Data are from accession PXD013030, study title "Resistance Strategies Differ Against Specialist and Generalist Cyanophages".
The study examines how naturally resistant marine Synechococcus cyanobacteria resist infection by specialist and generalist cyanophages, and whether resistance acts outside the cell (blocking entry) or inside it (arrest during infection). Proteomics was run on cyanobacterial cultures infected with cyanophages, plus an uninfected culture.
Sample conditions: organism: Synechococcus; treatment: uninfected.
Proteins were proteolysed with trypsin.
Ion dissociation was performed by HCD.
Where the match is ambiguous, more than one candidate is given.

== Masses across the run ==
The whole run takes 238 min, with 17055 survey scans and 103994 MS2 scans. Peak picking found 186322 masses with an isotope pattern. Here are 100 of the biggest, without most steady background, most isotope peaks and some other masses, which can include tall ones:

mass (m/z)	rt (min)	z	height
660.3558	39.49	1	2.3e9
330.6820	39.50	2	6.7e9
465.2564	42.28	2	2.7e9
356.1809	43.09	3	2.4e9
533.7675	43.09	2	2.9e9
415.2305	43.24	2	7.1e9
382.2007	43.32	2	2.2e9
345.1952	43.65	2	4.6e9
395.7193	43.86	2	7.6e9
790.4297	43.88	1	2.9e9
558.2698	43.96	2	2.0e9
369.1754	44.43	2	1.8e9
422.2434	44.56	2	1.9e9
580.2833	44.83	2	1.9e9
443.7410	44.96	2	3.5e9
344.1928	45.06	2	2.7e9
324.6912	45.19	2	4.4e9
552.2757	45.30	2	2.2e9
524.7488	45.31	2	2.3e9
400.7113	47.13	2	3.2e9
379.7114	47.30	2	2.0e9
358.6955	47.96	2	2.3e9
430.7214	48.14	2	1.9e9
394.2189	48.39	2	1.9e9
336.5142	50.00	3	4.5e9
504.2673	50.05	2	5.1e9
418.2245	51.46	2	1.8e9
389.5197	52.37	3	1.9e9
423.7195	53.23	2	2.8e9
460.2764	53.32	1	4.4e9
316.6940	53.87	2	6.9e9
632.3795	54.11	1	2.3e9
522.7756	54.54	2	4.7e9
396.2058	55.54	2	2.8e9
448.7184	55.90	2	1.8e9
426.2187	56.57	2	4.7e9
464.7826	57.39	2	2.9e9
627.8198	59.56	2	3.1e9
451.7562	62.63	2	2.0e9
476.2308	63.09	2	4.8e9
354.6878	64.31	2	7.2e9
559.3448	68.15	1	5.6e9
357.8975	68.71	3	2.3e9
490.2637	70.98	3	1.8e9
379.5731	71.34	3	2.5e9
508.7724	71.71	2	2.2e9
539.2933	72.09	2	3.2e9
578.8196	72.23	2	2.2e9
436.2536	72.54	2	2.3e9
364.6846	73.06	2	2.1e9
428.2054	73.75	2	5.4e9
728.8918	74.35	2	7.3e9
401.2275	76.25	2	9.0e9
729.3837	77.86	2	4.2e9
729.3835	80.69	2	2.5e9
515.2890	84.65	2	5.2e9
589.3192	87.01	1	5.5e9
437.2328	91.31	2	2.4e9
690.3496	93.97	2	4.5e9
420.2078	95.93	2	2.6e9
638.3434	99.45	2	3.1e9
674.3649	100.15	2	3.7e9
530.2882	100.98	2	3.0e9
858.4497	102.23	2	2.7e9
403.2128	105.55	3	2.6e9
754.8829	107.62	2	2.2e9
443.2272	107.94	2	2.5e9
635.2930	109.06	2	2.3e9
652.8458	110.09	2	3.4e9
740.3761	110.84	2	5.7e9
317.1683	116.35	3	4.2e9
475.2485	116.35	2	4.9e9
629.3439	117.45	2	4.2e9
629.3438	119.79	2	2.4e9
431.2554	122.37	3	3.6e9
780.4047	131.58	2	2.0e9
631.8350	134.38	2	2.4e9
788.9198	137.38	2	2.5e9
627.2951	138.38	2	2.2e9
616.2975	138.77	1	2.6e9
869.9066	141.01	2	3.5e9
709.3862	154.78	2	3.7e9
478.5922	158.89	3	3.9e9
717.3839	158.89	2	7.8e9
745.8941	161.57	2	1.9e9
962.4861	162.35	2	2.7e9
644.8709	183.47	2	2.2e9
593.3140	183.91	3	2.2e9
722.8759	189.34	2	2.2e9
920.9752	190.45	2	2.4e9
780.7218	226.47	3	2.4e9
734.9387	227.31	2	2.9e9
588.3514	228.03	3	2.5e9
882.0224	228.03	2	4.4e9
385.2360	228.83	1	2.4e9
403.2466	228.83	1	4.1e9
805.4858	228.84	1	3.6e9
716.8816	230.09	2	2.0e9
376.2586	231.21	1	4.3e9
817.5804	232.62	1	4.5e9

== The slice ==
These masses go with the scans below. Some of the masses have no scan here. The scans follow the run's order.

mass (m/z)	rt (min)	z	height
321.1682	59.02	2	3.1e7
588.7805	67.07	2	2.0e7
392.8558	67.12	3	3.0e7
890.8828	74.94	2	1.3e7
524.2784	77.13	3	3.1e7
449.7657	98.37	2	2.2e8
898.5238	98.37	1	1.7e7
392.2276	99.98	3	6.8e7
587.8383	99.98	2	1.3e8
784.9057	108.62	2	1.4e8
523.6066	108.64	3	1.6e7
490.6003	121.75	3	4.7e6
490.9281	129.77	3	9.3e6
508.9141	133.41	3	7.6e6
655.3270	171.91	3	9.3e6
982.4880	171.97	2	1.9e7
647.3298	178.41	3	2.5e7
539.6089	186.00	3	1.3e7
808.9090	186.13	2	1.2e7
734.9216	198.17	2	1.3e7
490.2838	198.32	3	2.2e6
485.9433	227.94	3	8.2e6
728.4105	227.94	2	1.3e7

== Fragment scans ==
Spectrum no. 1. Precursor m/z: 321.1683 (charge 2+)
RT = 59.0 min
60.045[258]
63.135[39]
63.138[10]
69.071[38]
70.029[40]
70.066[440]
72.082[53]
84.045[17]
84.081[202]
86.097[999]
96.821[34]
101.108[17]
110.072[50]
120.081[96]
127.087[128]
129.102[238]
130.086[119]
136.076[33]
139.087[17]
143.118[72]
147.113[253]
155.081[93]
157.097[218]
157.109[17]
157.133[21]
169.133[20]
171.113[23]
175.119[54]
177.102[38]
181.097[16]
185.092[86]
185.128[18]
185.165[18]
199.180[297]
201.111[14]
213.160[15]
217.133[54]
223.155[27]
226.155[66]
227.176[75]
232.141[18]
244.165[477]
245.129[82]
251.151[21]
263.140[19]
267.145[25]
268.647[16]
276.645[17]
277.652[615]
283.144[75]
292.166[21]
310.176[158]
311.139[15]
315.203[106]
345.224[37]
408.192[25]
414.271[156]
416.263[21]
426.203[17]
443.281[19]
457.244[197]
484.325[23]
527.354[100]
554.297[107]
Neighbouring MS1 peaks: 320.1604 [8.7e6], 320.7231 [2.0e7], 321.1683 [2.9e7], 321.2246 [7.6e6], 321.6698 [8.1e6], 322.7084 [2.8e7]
Matched peaks: none made
Proposed peptides: none found

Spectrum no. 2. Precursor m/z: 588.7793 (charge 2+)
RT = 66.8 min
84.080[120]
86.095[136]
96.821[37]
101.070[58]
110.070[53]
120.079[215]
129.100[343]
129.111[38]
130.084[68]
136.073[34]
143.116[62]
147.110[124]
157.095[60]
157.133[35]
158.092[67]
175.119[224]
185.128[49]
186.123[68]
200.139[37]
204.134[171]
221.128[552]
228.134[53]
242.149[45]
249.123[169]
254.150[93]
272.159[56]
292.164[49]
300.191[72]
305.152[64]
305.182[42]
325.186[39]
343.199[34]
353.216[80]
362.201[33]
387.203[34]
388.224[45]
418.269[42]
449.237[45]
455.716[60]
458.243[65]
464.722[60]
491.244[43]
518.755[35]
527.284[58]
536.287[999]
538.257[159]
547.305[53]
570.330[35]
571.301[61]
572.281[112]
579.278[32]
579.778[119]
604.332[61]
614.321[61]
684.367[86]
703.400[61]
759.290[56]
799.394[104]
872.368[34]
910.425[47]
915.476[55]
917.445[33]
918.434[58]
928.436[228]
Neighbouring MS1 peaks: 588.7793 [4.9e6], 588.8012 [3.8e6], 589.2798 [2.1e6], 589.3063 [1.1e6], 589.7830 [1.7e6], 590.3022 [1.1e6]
Matched peaks:
147.110	y1 +K
204.134	y2 +G
305.182	y3 +T
418.269	y4 +L
547.305	y5 +E
684.367	y6 +H
799.394	y7 +D
928.436	y8 +E
464.722	y8++
538.257	y9++ +F
249.123	b2 +TF
759.290	b6
872.368	b7 +L
130.084	y1-NH3
186.123	y2-H2O
910.425	y8-H2O
455.716	y8-H2O++
221.128	a2
579.778	p-H2O++
254.150	internal LTG-H2O
272.159	internal LTG
84.080	Imm-K-NH3
86.095	Imm-L/I
110.070	Imm-H
120.079	Imm-F
Proposed peptides:
1. TFEDHELTGK - firm, 99%

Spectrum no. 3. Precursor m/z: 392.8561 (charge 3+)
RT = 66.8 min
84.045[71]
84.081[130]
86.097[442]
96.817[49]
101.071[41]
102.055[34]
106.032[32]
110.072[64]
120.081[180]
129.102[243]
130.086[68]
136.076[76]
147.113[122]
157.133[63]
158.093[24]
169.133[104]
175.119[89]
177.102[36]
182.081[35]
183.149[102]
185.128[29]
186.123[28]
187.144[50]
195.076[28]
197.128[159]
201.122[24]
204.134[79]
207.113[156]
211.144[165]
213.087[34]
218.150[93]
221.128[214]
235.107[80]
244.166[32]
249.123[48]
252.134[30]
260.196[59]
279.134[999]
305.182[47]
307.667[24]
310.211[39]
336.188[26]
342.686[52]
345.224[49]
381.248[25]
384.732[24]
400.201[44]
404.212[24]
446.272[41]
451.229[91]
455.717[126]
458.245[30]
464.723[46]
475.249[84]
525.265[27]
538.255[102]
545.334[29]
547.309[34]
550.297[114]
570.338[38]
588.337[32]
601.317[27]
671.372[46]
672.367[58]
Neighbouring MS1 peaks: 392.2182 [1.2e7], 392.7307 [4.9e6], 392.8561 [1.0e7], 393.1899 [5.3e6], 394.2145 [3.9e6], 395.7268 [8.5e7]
Same neutral mass as scan 2, at another charge and at about the same time. Recurring here: scan 2's b2, y1, y2, y3, y5, y8++ and y9++.
Matched peaks:
147.113	y1 +K
204.134	y2 +G
305.182	y3 +T
547.309	y5 +EL
342.686	y6++ +H
400.201	y7++ +D
464.723	y8++ +E
538.255	y9++ +F
249.123	b2 +TF
129.102	y1-H2O
130.086	y1-NH3
186.123	y2-H2O
201.122	y4-NH3++
455.717	y8-H2O++
221.128	a2
84.045	Imm-E-H2O
84.081	Imm-K-NH3
86.097	Imm-L/I
102.055	Imm-E
110.072	Imm-H
120.081	Imm-F
Proposed peptides:
1. TFEDHELTGK - firm, 99%

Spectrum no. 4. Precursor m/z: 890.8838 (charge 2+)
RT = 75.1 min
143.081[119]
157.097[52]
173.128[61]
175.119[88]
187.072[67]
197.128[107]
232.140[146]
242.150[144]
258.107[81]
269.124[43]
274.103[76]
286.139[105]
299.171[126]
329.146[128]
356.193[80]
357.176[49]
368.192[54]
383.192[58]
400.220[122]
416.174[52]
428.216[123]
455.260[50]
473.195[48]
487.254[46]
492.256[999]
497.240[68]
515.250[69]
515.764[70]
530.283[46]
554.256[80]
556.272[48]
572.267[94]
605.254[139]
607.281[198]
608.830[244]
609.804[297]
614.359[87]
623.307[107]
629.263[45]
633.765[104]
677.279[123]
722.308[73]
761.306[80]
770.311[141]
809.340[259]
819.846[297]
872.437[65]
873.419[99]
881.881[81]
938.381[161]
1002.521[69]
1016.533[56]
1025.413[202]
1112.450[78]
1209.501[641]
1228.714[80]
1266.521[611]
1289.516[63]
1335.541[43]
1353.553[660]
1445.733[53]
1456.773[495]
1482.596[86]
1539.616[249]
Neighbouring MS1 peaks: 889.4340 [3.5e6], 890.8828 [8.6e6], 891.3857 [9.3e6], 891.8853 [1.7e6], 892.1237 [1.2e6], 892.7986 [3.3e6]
Matched peaks:
175.119	y1 +R
232.140	y2 +G
492.256	y4 +PY
607.281	y5 +D
722.308	y6 +D
809.340	y7 +S
938.381	y8 +E
1025.413	y9 +S
1112.450	y10 +S
1209.501	y11 +P
605.254	y11++
1266.521	y12 +G
633.765	y12++
1353.553	y13 +S
677.279	y13++
1482.596	y14 +E
1539.616	y15 +G
770.311	y15++
819.846	y16++ +V
143.081	b2 +AA
242.150	b3 +V
299.171	b4 +G
428.216	b5 +E
515.250	b6 +S
572.267	b7 +G
1289.516	b14
1335.541	y13-H2O
761.306	y15-H2O++
497.240	b6-H2O
554.256	b7-H2O
400.220	a5
487.254	a6
881.881	p-H2O++
157.097	internal VG
187.072	internal GE
274.103	internal GES
286.139	internal VGE
329.146	internal SGPS
357.176	internal AVGE
Proposed peptides:
1. AAVGESGPSSESDDPYGR - firm, 99%

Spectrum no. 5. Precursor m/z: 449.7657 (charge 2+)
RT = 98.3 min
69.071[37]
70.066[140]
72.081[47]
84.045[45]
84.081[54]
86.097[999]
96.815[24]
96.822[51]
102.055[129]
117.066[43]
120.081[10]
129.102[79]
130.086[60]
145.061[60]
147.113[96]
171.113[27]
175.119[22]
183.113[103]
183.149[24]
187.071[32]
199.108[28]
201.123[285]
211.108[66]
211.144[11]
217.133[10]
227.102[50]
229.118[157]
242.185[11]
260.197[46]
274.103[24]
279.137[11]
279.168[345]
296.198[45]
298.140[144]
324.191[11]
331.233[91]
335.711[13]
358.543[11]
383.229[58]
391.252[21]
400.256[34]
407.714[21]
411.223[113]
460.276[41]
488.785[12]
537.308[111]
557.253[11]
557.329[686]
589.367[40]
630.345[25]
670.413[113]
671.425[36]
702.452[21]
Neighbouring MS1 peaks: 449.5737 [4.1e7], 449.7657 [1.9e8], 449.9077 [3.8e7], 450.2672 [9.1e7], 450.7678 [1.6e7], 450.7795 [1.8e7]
Matched peaks:
147.113	y1 +K
260.197	y2 +L
331.233	y3 +A
460.276	y4 +E
557.329	y5 +P
279.168	y5++
670.413	y6 +I
335.711	y6++
229.118	b2 +EV
129.102	y1-H2O
130.086	y1-NH3
242.185	y2-H2O
211.108	b2-H2O
324.191	b3-H2O
102.055	a1
201.123	a2
183.149	internal IP-CO
199.108	internal PE-CO
211.144	internal IP
227.102	internal PE
298.140	internal PEA
411.223	internal IPEA
70.066	Imm-P
72.081	Imm-V
84.045	Imm-E-H2O
84.081	Imm-K-NH3
86.097	Imm-L/I
Proposed peptides:
1. EVIPEALK - firm, 99%

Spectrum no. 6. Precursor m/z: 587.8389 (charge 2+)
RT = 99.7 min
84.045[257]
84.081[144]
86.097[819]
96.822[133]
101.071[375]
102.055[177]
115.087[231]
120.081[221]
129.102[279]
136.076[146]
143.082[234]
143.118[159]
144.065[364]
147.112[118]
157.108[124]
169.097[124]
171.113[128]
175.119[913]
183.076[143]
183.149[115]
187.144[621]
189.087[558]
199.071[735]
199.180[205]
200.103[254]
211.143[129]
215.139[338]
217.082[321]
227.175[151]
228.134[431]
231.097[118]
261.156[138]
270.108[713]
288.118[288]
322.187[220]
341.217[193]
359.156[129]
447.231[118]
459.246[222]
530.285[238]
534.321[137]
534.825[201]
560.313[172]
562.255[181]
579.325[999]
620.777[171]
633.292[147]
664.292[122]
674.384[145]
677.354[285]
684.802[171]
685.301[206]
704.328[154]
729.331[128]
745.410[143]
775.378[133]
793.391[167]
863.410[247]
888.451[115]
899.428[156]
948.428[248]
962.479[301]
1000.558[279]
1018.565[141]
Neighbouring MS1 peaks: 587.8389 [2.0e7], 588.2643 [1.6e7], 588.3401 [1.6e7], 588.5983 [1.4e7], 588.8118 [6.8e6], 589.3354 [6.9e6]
Matched peaks:
175.119	y1 +R
1018.565	y9
1000.558	b9
157.108	y1-H2O
888.451	y8-NH3
579.325	p-NH3++
228.134	internal GIG
84.045	Imm-E-H2O
86.097	Imm-L/I
101.071	Imm-Q
102.055	Imm-E
120.081	Imm-F
Proposed peptides:
1. RIFQGIGVER - tentative, 60%

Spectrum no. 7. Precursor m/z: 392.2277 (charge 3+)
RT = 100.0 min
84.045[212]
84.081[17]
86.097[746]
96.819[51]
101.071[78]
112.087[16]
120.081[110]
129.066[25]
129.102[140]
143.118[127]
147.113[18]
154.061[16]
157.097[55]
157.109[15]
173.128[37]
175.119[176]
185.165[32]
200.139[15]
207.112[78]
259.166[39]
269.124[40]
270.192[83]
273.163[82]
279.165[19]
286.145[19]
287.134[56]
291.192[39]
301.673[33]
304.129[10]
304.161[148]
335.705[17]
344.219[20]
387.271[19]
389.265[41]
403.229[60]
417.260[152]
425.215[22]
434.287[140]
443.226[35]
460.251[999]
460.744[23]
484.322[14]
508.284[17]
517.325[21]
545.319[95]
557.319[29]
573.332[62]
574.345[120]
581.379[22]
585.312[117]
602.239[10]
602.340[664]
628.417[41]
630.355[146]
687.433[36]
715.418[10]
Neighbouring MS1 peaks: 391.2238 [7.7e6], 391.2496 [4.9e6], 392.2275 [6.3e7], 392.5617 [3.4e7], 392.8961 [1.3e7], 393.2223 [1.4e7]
Matched peaks:
175.119	y1 +R
304.161	y2 +E
403.229	y3 +V
460.251	y4 +G
573.332	y5 +I
630.355	y6 +G
270.192	b2 +RI
417.260	b3 +F
545.319	b4 +Q
273.163	b4++
602.340	b5 +G
301.673	b5++
715.418	b6 +I
157.109	y1-H2O
287.134	y2-NH3
443.226	y4-NH3
585.312	b5-NH3
389.265	a3
517.325	a4
574.345	a5
687.433	a6
129.102	internal GV-CO
157.097	internal GV
84.045	Imm-E-H2O
86.097	Imm-L/I
101.071	Imm-Q
112.087	Imm-R-NH3
120.081	Imm-F
Proposed peptides:
1. RIFQGIGVER - firm, 99%

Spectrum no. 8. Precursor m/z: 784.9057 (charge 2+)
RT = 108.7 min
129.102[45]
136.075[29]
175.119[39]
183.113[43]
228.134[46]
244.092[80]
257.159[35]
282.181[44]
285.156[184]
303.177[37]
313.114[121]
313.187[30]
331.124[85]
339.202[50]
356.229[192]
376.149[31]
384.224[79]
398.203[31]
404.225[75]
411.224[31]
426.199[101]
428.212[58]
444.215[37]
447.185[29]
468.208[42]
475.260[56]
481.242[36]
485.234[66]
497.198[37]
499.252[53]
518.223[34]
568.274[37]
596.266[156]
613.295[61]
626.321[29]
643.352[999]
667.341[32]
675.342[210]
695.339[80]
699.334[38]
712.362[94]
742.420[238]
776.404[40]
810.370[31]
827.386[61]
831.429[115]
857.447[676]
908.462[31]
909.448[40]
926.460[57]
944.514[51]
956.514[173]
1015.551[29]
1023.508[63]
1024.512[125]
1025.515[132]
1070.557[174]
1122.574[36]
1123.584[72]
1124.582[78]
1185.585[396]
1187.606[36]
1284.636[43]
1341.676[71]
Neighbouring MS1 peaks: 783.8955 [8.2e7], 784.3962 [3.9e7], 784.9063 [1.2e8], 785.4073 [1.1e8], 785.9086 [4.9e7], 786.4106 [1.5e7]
Matched peaks:
175.119	y1 +R
303.177	y2 +Q
404.225	y3 +T
475.260	y4 +A
643.352	y6 +PA
742.420	y7 +V
857.447	y8 +D
956.514	y9 +V
1070.557	y10 +N
1185.585	y11 +D
1341.676	y13 +GV
228.134	b3 +AGV
285.156	b4 +G
384.224	b5 +V
499.252	b6 +D
613.295	b7 +N
712.362	b8 +V
827.386	b9 +D
926.460	b10 +V
1023.508	b11 +P
626.321	y6-NH3
481.242	b6-H2O
596.266	b7-NH3
695.339	b8-NH3
810.370	b9-NH3
257.159	a4
356.229	a5
313.187	internal GVGV
339.202	internal VPAA
411.224	internal VDVP
428.212	internal VDNV
Proposed peptides:
1. AGVGVDNVDVPAATQR - firm, 99%

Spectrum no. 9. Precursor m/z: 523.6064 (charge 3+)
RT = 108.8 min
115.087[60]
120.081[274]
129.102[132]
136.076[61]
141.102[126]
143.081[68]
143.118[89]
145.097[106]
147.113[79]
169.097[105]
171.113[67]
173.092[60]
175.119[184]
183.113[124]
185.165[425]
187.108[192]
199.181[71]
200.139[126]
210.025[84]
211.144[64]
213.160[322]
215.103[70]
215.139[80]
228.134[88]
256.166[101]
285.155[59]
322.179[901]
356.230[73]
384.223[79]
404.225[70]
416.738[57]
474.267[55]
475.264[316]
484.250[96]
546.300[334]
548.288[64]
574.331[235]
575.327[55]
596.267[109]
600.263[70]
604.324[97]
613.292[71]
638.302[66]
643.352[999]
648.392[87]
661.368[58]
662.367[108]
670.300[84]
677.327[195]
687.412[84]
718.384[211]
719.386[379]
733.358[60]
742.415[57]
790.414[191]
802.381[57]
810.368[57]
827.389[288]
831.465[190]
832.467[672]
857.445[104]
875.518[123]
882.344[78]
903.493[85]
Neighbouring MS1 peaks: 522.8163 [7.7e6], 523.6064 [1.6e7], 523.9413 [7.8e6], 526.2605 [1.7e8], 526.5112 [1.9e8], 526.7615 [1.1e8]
Same neutral mass as scan 8, in a different charge state and at about the same time. Shared peaks include scan 8's b7, b9, y1, y3, y4, y6, y7 and y8.
Matched peaks:
175.119	y1 +R
404.225	y3 +TQ
475.264	y4 +A
546.300	y5 +A
643.352	y6 +P
322.179	y6++
742.415	y7 +V
857.445	y8 +D
228.134	b3 +AGV
285.155	b4 +G
384.223	b5 +V
613.292	b7 +DN
827.389	b9 +VD
596.267	b7-NH3
810.368	b9-NH3
200.139	a3
356.230	a5
256.166	internal VGV
Proposed peptides:
1. AGVGVDNVDVPAATQR - firm, 99%

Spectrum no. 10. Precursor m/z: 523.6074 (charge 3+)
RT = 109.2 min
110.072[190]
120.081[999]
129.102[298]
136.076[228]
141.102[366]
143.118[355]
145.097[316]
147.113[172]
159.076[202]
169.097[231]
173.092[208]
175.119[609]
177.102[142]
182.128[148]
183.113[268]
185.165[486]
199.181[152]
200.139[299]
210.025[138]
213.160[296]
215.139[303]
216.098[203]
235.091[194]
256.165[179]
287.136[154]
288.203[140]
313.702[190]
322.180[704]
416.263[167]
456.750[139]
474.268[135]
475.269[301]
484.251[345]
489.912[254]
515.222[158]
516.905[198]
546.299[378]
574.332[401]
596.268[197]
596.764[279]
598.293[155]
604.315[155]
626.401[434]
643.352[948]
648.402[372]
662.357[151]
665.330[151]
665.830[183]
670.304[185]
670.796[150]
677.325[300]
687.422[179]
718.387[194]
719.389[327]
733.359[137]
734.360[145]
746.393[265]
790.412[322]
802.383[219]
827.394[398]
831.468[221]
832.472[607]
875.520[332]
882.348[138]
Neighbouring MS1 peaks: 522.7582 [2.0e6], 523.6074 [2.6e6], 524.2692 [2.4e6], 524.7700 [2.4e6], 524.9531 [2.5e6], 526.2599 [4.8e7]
The same precursor as scan 9 and at about the same time. Shared peaks include scan 9's b9, y1, y5, y6 and y6++.
Matched peaks:
175.119	y1 +R
546.299	y5
643.352	y6 +P
322.180	y6++
827.394	b9
596.268	b7-NH3
200.139	a3
256.165	internal VGV
Proposed peptides:
1. AGVGVDNVDVPAATQR - good, 90%

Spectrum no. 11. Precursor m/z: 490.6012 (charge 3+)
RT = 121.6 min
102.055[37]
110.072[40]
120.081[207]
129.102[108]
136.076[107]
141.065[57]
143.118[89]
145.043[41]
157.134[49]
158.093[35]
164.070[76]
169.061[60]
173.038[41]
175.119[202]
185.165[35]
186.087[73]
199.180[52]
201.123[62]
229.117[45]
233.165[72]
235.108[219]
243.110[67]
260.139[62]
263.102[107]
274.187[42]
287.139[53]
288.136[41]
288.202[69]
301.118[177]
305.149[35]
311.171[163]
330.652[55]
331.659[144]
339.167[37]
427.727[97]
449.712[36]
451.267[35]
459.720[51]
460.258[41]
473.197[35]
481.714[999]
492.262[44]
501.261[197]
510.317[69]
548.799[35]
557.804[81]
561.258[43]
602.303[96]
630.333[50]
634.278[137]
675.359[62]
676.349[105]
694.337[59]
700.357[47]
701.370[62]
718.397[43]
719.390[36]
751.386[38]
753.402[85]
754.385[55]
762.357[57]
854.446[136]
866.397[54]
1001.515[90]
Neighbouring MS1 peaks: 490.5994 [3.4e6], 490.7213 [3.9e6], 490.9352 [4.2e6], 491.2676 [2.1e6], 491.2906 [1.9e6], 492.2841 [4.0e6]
Matched peaks:
175.119	y1 +R
274.187	y2 +V
510.317	y4 +HV
753.402	y6 +NE
854.446	y7 +T
427.727	y7++
1001.515	y8 +F
501.261	y8++
557.804	y9++ +I
186.087	b2 +AN
243.110	b3 +G
492.262	y8-H2O++
548.799	y9-H2O++
169.061	b2-NH3
339.167	b4-NH3
451.267	b5-H2O
158.093	a2
102.055	Imm-E
110.072	Imm-H
120.081	Imm-F
Proposed peptides:
1. ANGLIFTNEHVVR - firm, 99%

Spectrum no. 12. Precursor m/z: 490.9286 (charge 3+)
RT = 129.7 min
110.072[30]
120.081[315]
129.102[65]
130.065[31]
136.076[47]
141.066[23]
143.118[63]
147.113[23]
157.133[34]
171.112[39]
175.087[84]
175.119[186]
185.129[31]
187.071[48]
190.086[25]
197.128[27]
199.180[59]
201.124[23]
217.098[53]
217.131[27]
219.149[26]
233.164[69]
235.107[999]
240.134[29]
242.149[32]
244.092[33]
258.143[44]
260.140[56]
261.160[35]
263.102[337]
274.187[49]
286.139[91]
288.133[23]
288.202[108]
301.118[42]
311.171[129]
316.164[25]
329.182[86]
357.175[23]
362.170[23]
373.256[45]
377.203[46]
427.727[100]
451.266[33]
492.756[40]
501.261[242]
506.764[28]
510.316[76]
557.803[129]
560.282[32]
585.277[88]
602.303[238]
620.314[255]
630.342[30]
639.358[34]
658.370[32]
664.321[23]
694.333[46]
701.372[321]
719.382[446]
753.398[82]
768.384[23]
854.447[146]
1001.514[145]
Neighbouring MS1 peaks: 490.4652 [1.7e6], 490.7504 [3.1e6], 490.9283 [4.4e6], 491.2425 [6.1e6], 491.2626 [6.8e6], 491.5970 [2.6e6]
Against scan 11, this peptide measures about 0.98 Da heavier. Recurring here: scan 11's y2, y4, y6, y7, y7++, y8, y8++ and y9++. Shifted by that mass: scan 11's b2 to 187.071, b3 to 244.092.
Matched peaks:
175.119	y1 +R
274.187	y2 +V
373.256	y3 +V
510.316	y4 +H
639.358	y5 +E
753.398	y6 +N
377.203	y6++
854.447	y7 +T
427.727	y7++
1001.514	y8 +F
501.261	y8++
557.803	y9++ +I
187.071	b2 +AN[+0.9840]
244.092	b3 +G
357.175	b4 +L
329.182	a4
286.139	internal N[+0.9840]GL
110.072	Imm-H
120.081	Imm-F
Proposed peptides:
1. AN[+0.9840]GLIFTNEHVVR - firm, 98%

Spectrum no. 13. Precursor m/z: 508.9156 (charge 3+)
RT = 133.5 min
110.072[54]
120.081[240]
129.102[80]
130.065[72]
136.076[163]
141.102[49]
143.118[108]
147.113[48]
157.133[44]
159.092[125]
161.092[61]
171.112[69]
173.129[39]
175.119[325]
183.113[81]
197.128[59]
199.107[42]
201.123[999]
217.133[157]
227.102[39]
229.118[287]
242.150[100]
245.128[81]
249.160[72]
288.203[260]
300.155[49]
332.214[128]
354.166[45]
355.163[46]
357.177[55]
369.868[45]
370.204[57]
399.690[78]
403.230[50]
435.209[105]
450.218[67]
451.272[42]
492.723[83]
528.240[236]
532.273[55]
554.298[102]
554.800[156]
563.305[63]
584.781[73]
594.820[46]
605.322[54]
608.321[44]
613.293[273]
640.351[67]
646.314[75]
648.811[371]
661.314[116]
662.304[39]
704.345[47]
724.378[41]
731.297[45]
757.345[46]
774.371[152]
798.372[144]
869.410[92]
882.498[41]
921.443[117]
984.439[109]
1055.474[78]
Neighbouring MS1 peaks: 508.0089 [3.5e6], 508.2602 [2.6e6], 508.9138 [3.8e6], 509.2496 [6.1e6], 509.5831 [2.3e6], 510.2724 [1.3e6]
Matched peaks:
175.119	y1 +R
403.230	y3 +LD
532.273	y4 +E
661.314	y5 +E
798.372	y6 +H
399.690	y6++
869.410	y7 +A
435.209	y7++
984.439	y8 +D
492.723	y8++
1055.474	y9 +A
528.240	y9++
584.781	y10++ +L
613.293	y11++ +G
648.811	y12++ +A
229.118	b2 +DL
300.155	b3 +A
357.177	b4 +G
201.123	a2
143.118	internal GL-CO
171.112	internal GL
242.150	internal LAG
110.072	Imm-H
Proposed peptides:
1. DLAGLADAHEELDR - firm, 99%

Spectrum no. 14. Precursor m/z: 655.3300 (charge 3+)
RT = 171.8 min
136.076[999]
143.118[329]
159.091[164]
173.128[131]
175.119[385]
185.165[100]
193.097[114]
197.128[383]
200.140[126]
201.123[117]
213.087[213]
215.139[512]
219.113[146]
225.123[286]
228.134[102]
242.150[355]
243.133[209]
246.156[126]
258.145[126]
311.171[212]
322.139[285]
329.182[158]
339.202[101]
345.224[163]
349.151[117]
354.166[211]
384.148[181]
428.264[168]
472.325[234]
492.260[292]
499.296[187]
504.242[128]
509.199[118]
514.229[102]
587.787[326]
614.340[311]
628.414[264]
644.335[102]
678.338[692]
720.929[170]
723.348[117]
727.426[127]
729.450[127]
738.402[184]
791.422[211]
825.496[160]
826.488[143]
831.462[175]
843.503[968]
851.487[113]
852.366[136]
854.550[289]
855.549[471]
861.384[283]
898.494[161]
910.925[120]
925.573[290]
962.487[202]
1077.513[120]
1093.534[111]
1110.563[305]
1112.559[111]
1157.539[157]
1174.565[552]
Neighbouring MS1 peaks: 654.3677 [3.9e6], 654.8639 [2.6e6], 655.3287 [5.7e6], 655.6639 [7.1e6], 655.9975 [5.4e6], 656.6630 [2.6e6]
Matched peaks:
175.119	y1 +R
246.156	y2 +A
345.224	y3 +V
492.260	y4 +M[+15.9949]
678.338	y5 +W
791.422	y6 +L
962.487	y8 +GN
1077.513	y9 +D
1174.565	y10 +P
587.787	y10++
242.150	b2 +LQ
329.182	b3 +S
428.264	y4-CH4SO
614.340	y5-CH4SO
727.426	y6-CH4SO
898.494	y8-CH4SO
1110.563	y10-CH4SO
1157.539	y10-NH3
225.123	b2-NH3
311.171	b3-H2O
644.335	b6-H2O
258.145	internal SIG
349.151	internal GYQ
384.148	internal PDGN
136.076	Imm-Y
159.091	Imm-W
Proposed peptides:
1. LQSIGYQPDGNLWM[+15.9949]VAR - firm, 99%

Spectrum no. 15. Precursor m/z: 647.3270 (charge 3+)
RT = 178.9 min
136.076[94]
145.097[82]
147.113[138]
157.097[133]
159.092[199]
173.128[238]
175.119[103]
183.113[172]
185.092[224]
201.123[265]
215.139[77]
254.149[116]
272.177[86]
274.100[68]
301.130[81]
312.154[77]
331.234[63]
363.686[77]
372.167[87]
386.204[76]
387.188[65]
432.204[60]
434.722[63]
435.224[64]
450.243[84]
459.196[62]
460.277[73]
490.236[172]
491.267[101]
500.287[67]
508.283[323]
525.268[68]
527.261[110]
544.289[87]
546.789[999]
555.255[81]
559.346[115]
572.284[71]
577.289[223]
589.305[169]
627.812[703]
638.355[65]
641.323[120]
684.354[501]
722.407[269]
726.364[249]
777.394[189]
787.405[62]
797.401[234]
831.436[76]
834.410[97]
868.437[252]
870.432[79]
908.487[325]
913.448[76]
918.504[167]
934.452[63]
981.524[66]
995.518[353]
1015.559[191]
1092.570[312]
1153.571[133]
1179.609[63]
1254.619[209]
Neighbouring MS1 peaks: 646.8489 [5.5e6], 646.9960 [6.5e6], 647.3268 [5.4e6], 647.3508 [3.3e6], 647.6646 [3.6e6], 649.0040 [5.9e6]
Matched peaks:
175.119	y1 +R
490.236	y4 +NSN
589.305	y5 +V
726.364	y6 +H
363.686	y6++
797.401	y7 +A
868.437	y8 +A
434.722	y8++
981.524	y9 +I
491.267	y9++
1153.571	y11 +GD
577.289	y11++
1254.619	y12 +T
627.812	y12++
684.354	y13++ +I
777.394	y14++ +W
834.410	y15++ +N
913.448	y17++ +SA
201.123	b2 +LS
386.204	b4 +AN
572.284	b5 +W
183.113	b2-H2O
254.149	b3-H2O
555.255	b5-NH3
173.128	a2
544.289	a5
641.323	p-NH3+++
215.139	internal IT
301.130	internal NW
372.167	internal ANW
387.188	internal ITGD
459.196	internal SANW
159.092	Imm-W
435.224	y8++ iso1
Proposed peptides:
1. LSANWITGDIAAHVNSNR as its M+1 isotope - fair, 80%
2. LSAN[+0.9840]WITGDIAAHVNSNR - speculative, 10%
The 1 Da shift has two readings: isotope or deamidation.

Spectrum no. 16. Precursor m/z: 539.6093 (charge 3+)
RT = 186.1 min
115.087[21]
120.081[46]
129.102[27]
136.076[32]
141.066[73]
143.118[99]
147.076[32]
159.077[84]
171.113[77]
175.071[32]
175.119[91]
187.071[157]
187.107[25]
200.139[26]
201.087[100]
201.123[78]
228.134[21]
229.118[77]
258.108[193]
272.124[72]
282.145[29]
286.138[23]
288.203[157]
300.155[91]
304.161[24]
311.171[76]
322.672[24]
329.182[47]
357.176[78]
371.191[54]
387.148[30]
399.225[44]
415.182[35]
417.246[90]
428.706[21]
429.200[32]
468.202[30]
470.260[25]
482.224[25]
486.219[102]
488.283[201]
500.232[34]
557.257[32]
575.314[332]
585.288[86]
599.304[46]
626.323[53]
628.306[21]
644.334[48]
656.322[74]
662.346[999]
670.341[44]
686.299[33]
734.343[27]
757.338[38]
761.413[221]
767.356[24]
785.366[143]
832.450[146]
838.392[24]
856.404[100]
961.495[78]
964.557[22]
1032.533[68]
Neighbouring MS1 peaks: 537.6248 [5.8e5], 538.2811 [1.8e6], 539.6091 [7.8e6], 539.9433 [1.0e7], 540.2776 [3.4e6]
Matched peaks:
175.119	y1 +R
288.203	y2 +L
417.246	y3 +E
488.283	y4 +A
575.314	y5 +S
662.346	y6 +S
761.413	y7 +V
832.450	y8 +A
961.495	y9 +E
1032.533	y10 +A
187.071	b2 +AD
258.108	b3 +A
357.176	b4 +V
486.219	b5 +E
585.288	b6 +V
656.322	b7 +A
785.366	b8 +E
856.404	b9 +A
644.334	y6-H2O
322.672	y6-H2O++
767.356	b8-H2O
838.392	b9-H2O
159.077	a2
329.182	a4
143.118	internal AV-CO
147.076	internal SS-CO
171.113	internal AV
175.071	internal SS
187.107	internal VS
201.087	internal AE
201.123	internal VE-CO
229.118	internal VE
272.124	internal AEA
282.145	internal AVE-H2O
286.138	internal DAV
300.155	internal AVE
371.191	internal VAEA
399.225	internal AVEV
415.182	internal DAVE
429.200	internal EVAE
Proposed peptides:
1. ADAVEVAEAVSSAELR - firm, 99%

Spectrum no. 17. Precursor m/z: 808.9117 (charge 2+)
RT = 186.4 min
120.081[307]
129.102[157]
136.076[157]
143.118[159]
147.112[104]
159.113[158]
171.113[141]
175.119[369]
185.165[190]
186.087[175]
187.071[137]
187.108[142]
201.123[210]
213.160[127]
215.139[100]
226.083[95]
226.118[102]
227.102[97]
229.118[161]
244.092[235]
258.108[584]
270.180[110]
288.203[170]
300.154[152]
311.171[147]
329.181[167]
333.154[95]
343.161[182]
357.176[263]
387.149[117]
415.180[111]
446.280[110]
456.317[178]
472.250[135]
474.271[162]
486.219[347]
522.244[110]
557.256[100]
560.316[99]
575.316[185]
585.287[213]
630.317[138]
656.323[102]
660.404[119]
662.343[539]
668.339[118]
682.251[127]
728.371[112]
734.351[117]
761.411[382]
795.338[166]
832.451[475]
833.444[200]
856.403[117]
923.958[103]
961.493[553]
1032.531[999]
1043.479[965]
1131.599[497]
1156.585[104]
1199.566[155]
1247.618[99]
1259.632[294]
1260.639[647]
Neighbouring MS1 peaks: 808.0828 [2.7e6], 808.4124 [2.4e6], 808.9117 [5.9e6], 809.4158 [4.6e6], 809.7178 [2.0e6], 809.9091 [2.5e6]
Same neutral mass as scan 16, in a different charge state and at about the same time. Recurring here: scan 16's y1, y2, y5, y6, y7, y8, y9 and y10.
Matched peaks:
175.119	y1 +R
288.203	y2 +L
575.316	y5 +SAE
662.343	y6 +S
761.411	y7 +V
832.451	y8 +A
961.493	y9 +E
1032.531	y10 +A
1131.599	y11 +V
1260.639	y12 +E
187.071	b2 +AD
258.108	b3 +A
357.176	b4 +V
486.219	b5 +E
585.287	b6 +V
656.323	b7 +A
856.403	b9 +EA
472.250	y9-H2O++
329.181	a4
143.118	internal AV-CO
159.113	internal VS-CO
171.113	internal AV
187.108	internal VS
201.123	internal VE-CO
229.118	internal VE
300.154	internal AVE
415.180	internal DAVE
Proposed peptides:
1. ADAVEVAEAVSSAELR - firm, 99%

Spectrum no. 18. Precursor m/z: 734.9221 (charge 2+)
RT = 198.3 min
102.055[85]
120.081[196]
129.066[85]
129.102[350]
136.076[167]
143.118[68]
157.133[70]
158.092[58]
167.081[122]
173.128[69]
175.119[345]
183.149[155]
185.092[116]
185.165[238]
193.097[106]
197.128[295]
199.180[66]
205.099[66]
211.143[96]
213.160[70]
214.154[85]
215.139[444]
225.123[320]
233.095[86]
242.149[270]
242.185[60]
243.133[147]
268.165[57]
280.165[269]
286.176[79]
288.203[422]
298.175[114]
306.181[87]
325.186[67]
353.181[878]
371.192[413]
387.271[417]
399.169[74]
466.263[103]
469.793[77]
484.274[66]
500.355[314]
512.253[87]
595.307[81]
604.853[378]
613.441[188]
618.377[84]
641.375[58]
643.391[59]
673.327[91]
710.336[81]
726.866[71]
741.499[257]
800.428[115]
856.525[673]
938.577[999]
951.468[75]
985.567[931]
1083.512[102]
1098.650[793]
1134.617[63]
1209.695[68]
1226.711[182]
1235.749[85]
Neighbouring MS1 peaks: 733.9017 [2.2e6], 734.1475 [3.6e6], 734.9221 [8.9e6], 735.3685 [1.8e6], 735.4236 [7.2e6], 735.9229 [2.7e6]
Matched peaks:
175.119	y1 +R
288.203	y2 +L
387.271	y3 +V
500.355	y4 +L
613.441	y5 +L
741.499	y6 +Q
856.525	y7 +D
985.567	y8 +E
1098.650	y9 +L
1226.711	y10 +Q
243.133	b2 +EL
371.192	b3 +Q
484.274	b4 +L
158.092	y1-NH3
604.853	y10-H2O++
225.123	b2-H2O
353.181	b3-H2O
466.263	b4-H2O
595.307	b5-H2O
710.336	b6-H2O
102.055	a1
215.139	a2
185.165	internal LV-CO
213.160	internal LV
214.154	internal LQ-CO
242.149	internal LQ
Proposed peptides:
1. ELQLEDQLLVLR - firm, 99%

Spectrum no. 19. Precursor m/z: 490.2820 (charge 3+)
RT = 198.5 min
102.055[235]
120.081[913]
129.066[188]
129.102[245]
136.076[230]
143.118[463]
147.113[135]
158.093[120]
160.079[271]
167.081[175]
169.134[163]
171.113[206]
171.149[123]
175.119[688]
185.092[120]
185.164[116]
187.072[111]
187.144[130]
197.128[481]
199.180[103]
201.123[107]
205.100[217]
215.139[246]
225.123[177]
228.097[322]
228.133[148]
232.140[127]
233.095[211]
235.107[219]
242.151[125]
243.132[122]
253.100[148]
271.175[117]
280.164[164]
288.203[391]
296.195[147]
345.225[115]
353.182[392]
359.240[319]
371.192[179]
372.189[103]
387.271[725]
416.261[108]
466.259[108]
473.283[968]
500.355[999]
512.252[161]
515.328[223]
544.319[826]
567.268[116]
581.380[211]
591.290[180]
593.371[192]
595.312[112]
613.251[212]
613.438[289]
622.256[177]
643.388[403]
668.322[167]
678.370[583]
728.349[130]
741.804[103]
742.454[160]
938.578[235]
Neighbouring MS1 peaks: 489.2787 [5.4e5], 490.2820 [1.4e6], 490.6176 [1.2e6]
The same neutral mass as scan 18, at another charge and at about the same time. Shared peaks include that scan's b2, b3, y1, y2, y3, y4 and y5.
Matched peaks:
175.119	y1 +R
288.203	y2 +L
387.271	y3 +V
500.355	y4 +L
613.438	y5 +L
243.132	b2 +EL
371.192	b3 +Q
728.349	b6 +LED
158.093	y1-NH3
271.175	y2-NH3
225.123	b2-H2O
353.182	b3-H2O
595.312	b5-H2O
102.055	a1
215.139	a2
Proposed peptides:
1. ELQLEDQLLVLR - firm, 99%

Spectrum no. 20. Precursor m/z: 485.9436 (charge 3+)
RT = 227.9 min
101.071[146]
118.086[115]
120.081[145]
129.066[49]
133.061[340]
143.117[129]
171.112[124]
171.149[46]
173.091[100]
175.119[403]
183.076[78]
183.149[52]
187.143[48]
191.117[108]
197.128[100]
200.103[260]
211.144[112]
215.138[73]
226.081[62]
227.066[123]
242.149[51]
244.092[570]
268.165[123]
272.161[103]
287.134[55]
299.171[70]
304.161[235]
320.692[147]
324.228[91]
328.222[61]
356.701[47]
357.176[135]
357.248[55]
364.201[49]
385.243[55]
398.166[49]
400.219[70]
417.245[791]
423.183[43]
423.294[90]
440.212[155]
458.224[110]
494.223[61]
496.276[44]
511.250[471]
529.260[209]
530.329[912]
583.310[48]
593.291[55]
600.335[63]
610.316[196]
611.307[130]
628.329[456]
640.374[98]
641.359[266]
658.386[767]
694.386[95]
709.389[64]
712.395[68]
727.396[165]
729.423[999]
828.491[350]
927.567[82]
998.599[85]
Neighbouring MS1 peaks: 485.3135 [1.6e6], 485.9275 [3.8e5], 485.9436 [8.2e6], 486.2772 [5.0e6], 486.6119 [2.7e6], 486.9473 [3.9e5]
Matched peaks:
175.119	y1 +R
304.161	y2 +E
417.245	y3 +L
530.329	y4 +L
658.386	y5 +Q
729.423	y6 +A
828.491	y7 +V
927.567	y8 +V
998.599	y9 +A
244.092	b2 +DQ
357.176	b3 +L
458.224	b4 +T
529.260	b5 +A
628.329	b6 +V
727.396	b7 +V
287.134	y2-NH3
400.219	y3-NH3
640.374	y5-H2O
641.359	y5-NH3
320.692	y5-H2O++
712.395	y6-NH3
356.701	y6-NH3++
226.081	b2-H2O
227.066	b2-NH3
440.212	b4-H2O
511.250	b5-H2O
610.316	b6-H2O
611.307	b6-NH3
709.389	b7-H2O
600.335	a6
143.117	internal AV-CO
171.112	internal AV
173.091	internal TA
187.143	internal LT-CO
197.128	internal LT-H2O
200.103	internal AQ
215.138	internal LT
242.149	internal QL
272.161	internal TAV
299.171	internal VAQ
385.243	internal LTAV
101.071	Imm-Q
Proposed peptides:
1. DQLTAVVAQLLER - firm, 99%

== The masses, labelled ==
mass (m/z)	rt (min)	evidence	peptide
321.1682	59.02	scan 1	no label
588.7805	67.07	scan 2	TFEDHELTGK
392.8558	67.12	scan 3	TFEDHELTGK
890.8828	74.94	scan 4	AAVGESGPSSESDDPYGR
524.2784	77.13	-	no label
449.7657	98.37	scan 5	EVIPEALK
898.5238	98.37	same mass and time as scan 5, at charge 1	EVIPEALK
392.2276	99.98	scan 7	RIFQGIGVER
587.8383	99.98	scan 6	RIFQGIGVER (uncertain)
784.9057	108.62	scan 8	AGVGVDNVDVPAATQR
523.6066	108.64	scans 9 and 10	AGVGVDNVDVPAATQR
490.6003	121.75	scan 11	ANGLIFTNEHVVR
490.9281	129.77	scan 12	AN[+0.9840]GLIFTNEHVVR
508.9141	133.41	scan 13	DLAGLADAHEELDR
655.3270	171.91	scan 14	LQSIGYQPDGNLWM[+15.9949]VAR
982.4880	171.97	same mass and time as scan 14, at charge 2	LQSIGYQPDGNLWM[+15.9949]VAR
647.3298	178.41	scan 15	LSANWITGDIAAHVNSNR as its M+1 isotope (uncertain)
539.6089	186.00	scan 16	ADAVEVAEAVSSAELR
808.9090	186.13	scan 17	ADAVEVAEAVSSAELR
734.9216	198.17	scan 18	ELQLEDQLLVLR
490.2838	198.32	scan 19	ELQLEDQLLVLR
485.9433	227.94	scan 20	DQLTAVVAQLLER
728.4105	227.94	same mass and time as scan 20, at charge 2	DQLTAVVAQLLER